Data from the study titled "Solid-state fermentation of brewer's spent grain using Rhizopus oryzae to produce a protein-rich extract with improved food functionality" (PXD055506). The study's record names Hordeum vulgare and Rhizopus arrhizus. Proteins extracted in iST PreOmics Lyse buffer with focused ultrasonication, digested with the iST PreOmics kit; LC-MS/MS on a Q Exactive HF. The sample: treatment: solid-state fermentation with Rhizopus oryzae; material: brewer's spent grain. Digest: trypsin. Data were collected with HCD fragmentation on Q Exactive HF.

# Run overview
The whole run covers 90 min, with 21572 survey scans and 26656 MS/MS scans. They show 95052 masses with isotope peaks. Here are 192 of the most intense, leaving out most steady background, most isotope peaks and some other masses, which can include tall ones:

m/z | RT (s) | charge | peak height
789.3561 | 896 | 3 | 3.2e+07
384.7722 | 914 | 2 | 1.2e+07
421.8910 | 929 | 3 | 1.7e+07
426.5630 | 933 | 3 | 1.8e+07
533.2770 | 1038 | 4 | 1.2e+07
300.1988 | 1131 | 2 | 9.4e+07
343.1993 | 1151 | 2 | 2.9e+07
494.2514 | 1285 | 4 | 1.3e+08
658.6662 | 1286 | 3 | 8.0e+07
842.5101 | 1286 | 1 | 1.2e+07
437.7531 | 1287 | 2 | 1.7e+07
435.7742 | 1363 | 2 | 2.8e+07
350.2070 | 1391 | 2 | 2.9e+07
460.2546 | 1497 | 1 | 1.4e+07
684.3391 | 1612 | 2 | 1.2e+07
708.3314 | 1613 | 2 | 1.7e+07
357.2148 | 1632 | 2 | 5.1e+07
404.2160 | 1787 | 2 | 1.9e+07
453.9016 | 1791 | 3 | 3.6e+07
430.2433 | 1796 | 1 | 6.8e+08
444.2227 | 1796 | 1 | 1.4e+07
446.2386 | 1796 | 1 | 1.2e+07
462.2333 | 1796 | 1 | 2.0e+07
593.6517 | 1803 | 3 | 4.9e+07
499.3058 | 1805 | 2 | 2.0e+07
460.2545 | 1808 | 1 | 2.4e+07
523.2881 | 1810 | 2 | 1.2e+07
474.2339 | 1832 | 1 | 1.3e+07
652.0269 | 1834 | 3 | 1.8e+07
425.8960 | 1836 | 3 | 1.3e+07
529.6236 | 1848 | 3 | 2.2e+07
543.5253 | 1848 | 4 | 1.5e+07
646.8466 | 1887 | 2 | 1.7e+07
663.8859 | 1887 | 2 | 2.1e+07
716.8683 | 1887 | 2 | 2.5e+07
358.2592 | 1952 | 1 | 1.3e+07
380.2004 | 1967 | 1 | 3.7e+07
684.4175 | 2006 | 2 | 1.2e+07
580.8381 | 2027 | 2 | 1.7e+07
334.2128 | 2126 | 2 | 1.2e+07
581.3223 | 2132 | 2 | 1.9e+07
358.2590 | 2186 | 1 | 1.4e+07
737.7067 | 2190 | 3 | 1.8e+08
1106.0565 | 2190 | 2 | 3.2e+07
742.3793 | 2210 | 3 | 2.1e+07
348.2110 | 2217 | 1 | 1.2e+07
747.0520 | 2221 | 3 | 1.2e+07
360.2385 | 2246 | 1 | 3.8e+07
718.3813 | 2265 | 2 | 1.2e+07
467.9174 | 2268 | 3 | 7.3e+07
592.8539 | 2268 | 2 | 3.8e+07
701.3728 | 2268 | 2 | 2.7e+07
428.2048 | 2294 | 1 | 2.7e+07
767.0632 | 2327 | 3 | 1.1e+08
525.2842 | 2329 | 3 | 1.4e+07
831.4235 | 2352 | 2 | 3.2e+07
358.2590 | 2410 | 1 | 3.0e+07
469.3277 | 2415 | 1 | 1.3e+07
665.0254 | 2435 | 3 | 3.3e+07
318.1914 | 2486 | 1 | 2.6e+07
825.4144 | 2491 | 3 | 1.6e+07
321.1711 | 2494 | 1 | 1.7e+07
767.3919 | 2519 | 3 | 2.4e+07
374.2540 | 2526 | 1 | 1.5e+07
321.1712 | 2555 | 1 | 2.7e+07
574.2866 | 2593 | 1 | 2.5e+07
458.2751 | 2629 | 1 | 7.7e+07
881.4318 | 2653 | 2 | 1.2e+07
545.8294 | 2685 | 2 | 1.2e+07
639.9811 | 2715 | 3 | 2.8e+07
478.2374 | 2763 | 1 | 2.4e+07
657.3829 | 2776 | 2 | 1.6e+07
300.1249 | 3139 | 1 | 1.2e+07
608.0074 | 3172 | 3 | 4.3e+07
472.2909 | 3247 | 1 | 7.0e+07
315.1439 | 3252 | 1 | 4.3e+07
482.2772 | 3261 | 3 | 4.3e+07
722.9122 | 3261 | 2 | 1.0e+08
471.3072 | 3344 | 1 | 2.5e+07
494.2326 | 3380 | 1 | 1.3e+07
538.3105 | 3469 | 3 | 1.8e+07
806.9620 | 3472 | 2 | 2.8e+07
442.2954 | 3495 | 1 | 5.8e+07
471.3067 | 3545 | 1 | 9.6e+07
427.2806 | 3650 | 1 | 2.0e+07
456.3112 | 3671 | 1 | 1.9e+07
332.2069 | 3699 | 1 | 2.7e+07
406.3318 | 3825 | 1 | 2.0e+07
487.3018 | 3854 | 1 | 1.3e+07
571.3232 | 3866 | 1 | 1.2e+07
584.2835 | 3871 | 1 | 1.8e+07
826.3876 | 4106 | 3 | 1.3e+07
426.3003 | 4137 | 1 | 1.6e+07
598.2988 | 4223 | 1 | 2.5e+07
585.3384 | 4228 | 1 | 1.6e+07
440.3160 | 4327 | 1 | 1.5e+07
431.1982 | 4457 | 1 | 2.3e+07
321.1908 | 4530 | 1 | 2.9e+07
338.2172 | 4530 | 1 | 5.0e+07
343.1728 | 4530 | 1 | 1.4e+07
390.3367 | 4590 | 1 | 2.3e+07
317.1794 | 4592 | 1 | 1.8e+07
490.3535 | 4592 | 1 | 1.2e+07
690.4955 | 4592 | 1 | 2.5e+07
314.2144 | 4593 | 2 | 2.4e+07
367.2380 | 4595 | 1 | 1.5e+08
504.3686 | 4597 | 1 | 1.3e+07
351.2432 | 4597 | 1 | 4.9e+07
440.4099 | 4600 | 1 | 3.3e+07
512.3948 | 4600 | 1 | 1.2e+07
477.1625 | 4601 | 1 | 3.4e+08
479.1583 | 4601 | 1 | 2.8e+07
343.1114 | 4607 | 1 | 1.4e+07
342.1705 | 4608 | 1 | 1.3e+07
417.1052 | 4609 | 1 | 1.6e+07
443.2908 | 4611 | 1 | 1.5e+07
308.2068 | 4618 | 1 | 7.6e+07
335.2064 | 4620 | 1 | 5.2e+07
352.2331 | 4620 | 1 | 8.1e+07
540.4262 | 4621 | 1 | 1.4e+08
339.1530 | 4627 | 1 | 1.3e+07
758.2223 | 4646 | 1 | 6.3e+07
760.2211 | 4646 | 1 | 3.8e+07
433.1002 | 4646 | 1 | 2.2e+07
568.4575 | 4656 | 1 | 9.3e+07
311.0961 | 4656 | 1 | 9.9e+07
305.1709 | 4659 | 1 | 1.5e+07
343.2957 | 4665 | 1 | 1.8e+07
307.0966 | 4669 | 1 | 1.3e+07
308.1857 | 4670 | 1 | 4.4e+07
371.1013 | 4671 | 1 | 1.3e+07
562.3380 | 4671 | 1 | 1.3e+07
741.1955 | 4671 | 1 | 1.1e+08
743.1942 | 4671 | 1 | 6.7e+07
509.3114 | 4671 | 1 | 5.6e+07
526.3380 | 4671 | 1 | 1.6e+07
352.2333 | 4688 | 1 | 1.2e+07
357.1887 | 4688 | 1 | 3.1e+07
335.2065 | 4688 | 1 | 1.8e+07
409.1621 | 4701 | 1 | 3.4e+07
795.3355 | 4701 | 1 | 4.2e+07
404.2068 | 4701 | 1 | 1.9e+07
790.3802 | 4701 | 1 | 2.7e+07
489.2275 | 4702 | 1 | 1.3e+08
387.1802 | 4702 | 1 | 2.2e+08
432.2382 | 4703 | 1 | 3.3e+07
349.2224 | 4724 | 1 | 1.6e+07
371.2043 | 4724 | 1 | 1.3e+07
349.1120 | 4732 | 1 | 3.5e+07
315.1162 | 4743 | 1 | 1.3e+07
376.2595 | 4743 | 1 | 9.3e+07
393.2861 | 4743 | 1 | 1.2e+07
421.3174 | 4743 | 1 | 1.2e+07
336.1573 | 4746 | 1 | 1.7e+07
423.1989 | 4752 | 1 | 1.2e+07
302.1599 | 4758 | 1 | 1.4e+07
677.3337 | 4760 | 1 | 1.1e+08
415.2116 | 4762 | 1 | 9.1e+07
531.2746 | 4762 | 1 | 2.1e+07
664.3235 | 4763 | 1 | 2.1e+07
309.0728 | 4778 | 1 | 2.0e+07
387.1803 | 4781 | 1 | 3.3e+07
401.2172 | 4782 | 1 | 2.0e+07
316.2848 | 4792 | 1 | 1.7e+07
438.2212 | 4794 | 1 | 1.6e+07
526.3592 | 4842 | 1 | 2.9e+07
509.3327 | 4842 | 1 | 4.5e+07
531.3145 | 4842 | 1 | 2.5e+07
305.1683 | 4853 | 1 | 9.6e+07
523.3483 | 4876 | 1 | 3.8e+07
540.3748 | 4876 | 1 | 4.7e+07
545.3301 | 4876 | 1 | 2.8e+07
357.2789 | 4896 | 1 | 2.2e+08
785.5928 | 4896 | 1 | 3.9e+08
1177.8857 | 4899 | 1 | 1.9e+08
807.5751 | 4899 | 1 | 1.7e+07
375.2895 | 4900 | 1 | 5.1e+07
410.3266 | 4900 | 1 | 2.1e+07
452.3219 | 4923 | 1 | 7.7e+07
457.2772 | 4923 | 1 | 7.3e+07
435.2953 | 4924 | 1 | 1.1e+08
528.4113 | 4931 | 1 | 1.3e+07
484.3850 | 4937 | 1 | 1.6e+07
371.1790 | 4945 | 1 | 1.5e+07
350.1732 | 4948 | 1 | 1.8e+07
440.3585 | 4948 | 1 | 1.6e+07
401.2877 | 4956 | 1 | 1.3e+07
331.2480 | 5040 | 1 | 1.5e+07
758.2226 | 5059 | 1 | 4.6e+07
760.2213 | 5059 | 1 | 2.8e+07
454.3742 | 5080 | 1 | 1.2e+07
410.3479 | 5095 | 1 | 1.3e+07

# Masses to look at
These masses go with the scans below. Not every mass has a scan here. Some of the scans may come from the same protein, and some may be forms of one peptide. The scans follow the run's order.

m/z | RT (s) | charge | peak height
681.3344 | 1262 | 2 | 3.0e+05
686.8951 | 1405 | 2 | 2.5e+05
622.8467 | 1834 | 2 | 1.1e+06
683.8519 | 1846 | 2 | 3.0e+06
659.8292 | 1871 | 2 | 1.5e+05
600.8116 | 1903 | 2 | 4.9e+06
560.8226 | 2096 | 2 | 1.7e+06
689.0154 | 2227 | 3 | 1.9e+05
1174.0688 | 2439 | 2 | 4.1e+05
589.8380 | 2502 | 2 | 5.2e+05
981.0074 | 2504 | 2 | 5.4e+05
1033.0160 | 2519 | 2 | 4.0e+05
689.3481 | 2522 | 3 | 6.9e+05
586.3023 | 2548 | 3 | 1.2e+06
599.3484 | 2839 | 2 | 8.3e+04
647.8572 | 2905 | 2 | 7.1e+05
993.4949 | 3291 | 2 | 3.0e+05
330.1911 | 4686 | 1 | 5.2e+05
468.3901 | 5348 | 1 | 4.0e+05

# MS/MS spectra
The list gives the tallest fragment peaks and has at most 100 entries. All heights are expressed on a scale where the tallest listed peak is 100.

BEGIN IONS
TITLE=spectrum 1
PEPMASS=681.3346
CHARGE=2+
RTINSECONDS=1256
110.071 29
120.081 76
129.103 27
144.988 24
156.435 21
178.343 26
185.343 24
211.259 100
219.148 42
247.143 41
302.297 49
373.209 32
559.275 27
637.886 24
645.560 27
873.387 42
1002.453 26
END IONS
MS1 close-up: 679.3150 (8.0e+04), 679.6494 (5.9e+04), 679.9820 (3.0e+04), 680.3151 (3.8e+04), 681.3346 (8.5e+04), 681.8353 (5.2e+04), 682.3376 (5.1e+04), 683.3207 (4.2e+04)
Top hit: VFIEGQEGEPEK 90%
Annotation:
immonium F	120.081
a2	219.148
y8	873.387
b2	247.143
y3	373.209
y5	559.275
y1-H2O	129.103
y9	1002.453

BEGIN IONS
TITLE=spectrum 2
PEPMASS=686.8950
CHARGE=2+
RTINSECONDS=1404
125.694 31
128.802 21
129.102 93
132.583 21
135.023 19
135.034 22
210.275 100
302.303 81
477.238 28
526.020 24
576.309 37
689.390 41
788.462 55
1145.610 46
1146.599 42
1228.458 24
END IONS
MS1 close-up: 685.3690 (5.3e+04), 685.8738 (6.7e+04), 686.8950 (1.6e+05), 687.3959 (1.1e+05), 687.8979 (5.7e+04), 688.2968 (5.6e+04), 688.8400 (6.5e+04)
Top hit: KVDEIVLVGGSTR 90%
Annotation:
y8	788.462
y11	1145.610
y7	689.390
y6	576.309
y5	477.238

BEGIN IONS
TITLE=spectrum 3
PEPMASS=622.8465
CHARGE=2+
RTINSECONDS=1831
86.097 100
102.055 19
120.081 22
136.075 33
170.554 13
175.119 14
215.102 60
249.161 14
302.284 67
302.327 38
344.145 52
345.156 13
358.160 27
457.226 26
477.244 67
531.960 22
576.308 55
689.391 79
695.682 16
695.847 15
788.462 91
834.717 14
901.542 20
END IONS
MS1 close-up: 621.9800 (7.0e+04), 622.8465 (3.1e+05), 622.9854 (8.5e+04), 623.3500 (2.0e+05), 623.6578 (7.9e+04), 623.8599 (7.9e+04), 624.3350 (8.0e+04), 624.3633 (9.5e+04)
Compared with scan 2, this peptide measures about 128.10 Da lighter. The peaks in common include that scan's y5, y6, y7 and y8.
Top hit: VDEIVLVGGSTR 99%
Annotation:
immonium L/I	86.097
y8	788.462
y7	689.391
y5	477.244
b2	215.102
y6	576.308
b3	344.145
internal DEI	358.160
b4	457.226
y9	901.542
immonium E	102.055
y1	175.119

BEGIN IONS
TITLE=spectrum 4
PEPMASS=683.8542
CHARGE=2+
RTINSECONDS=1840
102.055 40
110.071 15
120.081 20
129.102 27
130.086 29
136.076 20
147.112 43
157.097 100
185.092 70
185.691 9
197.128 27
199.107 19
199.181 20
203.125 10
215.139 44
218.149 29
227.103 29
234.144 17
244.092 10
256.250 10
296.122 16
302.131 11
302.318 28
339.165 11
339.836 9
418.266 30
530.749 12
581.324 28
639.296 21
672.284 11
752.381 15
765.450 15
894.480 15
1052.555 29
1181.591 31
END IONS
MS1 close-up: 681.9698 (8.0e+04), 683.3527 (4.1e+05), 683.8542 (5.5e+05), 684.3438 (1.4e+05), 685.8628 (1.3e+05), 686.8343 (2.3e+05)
Top hit: SPEGTEAIYSLAK with an M+1 precursor 99%
Annotation:
a2	157.097
b2	185.092
y1	147.112
immonium E	102.055
y11	1181.591
y4	418.266
y2	218.149
y10	1052.555
internal PE	227.103
y1-NH3	130.086
y5	581.324
y1-H2O	129.102
immonium Y	136.076
internal PE-CO	199.107
b3-H2O	296.122
y7	765.450
y8	894.480
b7	672.284

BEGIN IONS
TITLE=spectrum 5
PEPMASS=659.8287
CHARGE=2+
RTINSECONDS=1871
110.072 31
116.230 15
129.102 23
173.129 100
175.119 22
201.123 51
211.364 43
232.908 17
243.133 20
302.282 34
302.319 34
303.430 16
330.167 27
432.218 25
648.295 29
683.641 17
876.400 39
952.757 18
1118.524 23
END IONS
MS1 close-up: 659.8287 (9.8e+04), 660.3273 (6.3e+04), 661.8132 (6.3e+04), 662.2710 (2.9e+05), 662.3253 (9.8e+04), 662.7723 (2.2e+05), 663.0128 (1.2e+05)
Top hit: SIEILDTDAEGR 99%
Annotation:
a2	173.129
b2	201.123
y8	876.400
y6	648.295
b3	330.167
y4	432.218
y10	1118.524
y1	175.119
internal IE	243.133

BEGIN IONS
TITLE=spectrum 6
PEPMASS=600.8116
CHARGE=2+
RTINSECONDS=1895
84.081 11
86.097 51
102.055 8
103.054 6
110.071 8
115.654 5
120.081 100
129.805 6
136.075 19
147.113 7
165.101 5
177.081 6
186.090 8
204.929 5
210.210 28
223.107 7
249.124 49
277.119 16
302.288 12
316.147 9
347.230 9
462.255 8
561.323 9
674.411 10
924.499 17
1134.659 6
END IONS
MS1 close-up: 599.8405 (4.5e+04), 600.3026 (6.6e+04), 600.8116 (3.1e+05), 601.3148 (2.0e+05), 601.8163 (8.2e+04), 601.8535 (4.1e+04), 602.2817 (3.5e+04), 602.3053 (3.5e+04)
Top hit: FESYIVDTVK 99%
Annotation:
immonium F	120.081
immonium L/I	86.097
a2	249.124
immonium Y	136.075
y8	924.499
b2	277.119
immonium K-NH3	84.081
y6	674.411
y3	347.230
y5	561.323
immonium E	102.055
y4	462.255
y1	147.113

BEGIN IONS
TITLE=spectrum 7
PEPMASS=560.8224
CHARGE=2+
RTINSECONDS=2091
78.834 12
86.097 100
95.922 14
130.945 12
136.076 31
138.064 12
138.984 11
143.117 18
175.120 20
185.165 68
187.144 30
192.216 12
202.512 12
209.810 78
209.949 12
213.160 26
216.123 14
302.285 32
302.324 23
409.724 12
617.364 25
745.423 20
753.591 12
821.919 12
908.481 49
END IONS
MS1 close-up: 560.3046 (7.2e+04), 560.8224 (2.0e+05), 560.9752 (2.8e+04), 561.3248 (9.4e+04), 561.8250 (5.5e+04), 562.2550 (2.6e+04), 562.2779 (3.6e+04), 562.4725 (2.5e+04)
Top hit: VIYQLLTDR 99%
Annotation:
immonium L/I	86.097
a2	185.165
y7	908.481
immonium Y	136.076
b2	213.160
b5	617.364
y1	175.120
y6	745.423

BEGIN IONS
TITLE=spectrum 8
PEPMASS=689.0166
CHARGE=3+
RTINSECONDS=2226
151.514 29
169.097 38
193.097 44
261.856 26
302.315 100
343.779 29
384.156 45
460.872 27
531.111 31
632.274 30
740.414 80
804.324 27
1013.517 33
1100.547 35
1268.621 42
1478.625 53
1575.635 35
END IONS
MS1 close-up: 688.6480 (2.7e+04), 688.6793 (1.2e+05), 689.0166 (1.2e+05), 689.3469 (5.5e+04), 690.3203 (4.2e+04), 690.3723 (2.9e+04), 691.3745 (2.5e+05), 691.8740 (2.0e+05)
Top hit: GYYILDAPASGSEPAHFIR with an M+1 precursor 90%
Annotation:
y6	740.414
b3	384.156
a2	193.097
y10	1100.547
y9	1013.517

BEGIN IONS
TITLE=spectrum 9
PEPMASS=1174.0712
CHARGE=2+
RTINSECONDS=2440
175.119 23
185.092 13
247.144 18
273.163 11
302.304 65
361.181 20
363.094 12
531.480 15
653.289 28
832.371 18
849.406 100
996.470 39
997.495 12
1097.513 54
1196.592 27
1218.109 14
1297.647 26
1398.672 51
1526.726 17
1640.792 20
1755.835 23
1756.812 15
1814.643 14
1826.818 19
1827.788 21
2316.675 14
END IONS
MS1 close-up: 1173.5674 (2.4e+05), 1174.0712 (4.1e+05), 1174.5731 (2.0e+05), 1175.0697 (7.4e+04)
Top hit: VFTTAADNQTTVTFPVYEGER with an M+1 precursor 99%
Annotation:
y7	849.406
y9	1097.513
y12	1398.672
y8	996.470
y5	653.289
y10	1196.592
y11	1297.647
y15	1755.835
y1	175.119
y3	361.181
y14	1640.792
y7-NH3	832.371
b2	247.144
y13	1526.726

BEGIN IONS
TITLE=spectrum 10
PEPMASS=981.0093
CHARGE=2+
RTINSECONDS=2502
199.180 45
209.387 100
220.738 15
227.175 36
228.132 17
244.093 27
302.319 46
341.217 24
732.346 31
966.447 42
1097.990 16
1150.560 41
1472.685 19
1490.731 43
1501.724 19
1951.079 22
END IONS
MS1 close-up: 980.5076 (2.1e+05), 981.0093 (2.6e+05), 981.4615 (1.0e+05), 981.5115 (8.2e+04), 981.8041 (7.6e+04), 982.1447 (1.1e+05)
Top hit: IINEPTAAAIAYGLDANDK with an M+1 precursor 90%
Annotation:
a2	199.180
y15	1490.731
y9	966.447
y11	1150.560
b2	227.175
y7	732.346
internal NE	244.093
b3	341.217
internal IN	228.132

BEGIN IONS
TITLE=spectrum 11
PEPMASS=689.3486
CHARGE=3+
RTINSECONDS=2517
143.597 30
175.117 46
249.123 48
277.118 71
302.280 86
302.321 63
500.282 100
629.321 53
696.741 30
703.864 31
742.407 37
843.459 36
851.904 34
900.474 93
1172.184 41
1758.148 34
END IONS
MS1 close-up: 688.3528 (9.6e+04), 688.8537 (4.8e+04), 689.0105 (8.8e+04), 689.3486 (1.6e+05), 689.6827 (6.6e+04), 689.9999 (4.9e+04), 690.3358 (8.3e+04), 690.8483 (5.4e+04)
Top hit: FEEINSVAFQGTIEPVER with an M+1 precursor 90%
Annotation:
y4	500.282
y8	900.474
b2	277.118
y5	629.321
a2	249.123
y1	175.117
y6	742.407
y7	843.459

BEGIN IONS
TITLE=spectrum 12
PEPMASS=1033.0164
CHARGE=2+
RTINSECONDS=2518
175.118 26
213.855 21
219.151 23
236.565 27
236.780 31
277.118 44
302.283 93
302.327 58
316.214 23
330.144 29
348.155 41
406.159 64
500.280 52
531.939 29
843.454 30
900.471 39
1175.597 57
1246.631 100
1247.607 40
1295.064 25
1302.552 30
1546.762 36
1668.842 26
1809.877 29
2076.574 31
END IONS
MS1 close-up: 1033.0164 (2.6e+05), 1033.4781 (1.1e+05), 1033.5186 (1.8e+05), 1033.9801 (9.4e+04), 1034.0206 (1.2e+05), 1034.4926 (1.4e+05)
Top hit: FEEINSVAFQGTIEPVER 99%
Annotation:
y11	1246.631
b3	406.159
y10	1175.597
y4	500.280
b2	277.118
y8	900.471
y14	1546.762
y7	843.454
y1	175.118

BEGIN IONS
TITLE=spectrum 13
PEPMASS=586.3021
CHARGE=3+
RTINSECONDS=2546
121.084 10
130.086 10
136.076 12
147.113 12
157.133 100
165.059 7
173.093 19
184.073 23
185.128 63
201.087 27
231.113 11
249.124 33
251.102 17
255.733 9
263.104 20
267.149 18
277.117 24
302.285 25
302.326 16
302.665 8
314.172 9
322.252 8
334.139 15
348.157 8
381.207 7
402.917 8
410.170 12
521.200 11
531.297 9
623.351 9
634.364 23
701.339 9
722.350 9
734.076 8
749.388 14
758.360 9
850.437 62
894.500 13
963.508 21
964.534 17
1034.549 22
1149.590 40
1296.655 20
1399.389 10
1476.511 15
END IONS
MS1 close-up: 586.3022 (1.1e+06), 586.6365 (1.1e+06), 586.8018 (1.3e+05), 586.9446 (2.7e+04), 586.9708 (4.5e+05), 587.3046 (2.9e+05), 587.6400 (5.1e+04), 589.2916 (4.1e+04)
Top hit: LAEFFDAITDRPSFK 99%
Annotation:
a2	157.133
b2	185.128
y7	850.437
y10	1149.590
internal EF-CO	249.124
internal AE	201.087
internal EF	277.117
y5	634.364
y9	1034.549
y8	963.508
y11	1296.655
internal FD	263.104
internal AE-CO	173.093
internal FDA	334.139
y6	749.388
y1	147.113
internal FFD	410.170
y1-NH3	130.086
b3	314.172
internal AEF	348.157
y3	381.207

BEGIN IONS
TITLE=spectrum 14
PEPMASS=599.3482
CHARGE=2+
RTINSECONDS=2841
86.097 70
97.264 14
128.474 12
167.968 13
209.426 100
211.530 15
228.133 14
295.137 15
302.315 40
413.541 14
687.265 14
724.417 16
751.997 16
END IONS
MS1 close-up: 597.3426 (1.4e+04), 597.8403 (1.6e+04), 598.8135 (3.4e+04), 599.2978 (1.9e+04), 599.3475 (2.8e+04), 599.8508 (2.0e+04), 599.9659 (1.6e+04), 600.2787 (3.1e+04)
Top hit: INFVYTLLSK 60%; or other 40%
Annotation:
immonium L/I	86.097
y6	724.417
b2	228.133

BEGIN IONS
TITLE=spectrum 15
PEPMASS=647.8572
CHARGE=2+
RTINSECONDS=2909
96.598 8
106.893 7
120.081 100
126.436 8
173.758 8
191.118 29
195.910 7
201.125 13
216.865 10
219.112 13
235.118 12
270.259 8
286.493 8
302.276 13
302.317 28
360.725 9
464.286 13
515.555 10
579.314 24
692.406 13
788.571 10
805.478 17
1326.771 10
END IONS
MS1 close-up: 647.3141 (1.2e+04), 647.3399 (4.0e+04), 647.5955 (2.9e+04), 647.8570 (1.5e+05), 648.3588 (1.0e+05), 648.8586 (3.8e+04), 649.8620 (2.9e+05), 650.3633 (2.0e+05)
Top hit: FADGVLIN(deam)GFLK 90%
Annotation:
immonium F	120.081
a2	191.118
y5	579.314
y7	805.478
y4	464.286
b2	219.112
y6	692.406

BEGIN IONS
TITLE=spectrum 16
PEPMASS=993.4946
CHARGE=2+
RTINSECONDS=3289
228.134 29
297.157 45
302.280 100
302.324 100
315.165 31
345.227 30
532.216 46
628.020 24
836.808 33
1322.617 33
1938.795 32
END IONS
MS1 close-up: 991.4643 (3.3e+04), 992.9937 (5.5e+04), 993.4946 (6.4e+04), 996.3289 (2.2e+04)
Top hit: LNSIVSGWVSDYGFDGLR with an M+1 precursor 60%; or other 40%
Annotation:
b3-H2O	297.157
b3	315.165
y3	345.227
b2	228.134

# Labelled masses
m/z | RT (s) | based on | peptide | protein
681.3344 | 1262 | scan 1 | VFIEGQEGEPEK | tRNA-binding domain-containing protein (A0A9P7BMQ0)
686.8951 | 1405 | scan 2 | KVDEIVLVGGSTR | Heat shock protein sks2 (A0A9P6XJK6)
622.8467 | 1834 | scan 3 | VDEIVLVGGSTR | Heat shock protein sks2 (A0A9P6XJK6)
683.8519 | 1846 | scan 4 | SPEGTEAIYSLAK with an M+1 precursor | CotH protein (A0A9P6Y226)
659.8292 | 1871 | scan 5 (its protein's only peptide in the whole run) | SIEILDTDAEGR | Cytosol aminopeptidase domain-containing protein (A0A9P6Y2M6) (rests on one peptide)
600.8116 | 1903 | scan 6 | FESYIVDTVK | CotH protein (A0A9P6Y226)
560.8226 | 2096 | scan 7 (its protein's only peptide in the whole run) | VIYQLLTDR | alpha-amylase (A0A9P6YKW1) (rests on one peptide)
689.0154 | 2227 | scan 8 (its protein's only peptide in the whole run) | GYYILDAPASGSEPAHFIR with an M+1 precursor | Probable glutamate--tRNA ligase, cytoplasmic (A0A9P6Y416) (rests on one peptide)
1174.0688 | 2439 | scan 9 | VFTTAADNQTTVTFPVYEGER with an M+1 precursor | Heat shock protein sks2 (A0A9P6XJK6)
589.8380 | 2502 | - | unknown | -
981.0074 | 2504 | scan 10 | IINEPTAAAIAYGLDANDK with an M+1 precursor | Heat shock protein sks2 (A0A9P6XJK6)
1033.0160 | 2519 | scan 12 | FEEINSVAFQGTIEPVER | Heat shock protein sks2 (A0A9P6XJK6)
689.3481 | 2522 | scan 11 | FEEINSVAFQGTIEPVER with an M+1 precursor | Heat shock protein sks2 (A0A9P6XJK6)
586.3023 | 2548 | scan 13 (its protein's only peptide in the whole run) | LAEFFDAITDRPSFK | Glutathione S-transferase (A0A9P6YHP7) (rests on one peptide)
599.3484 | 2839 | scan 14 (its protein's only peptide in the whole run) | INFVYTLLSK (uncertain) | Probable glutamate--tRNA ligase, cytoplasmic (A0A9P6Y416), if the peptide is right (rests on one peptide)
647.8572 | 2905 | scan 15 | FADGVLIN(deam)GFLK | CotH protein (A0A9P6Y226)
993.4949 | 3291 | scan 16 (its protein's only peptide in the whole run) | LNSIVSGWVSDYGFDGLR with an M+1 precursor (uncertain) | alpha-amylase (A0A9P6YKW1), if the peptide is right (rests on one peptide)
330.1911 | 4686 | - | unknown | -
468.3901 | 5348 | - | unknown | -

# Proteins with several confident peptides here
- Scans 2, 3, 9, 10, 11 and 12: 5 peptides of Heat shock protein sks2 (G6F64_000741, A0A9P6XJK6). These scans cover residues 174-192, 304-321, 332-344 and 430-450 of its 618 residues.
- Scans 4, 6 and 15: 3 peptides of CotH protein (G6F51_010418, A0A9P6Y226). These scans cover residues 307-319, 410-421 and 429-438 of its 524 residues.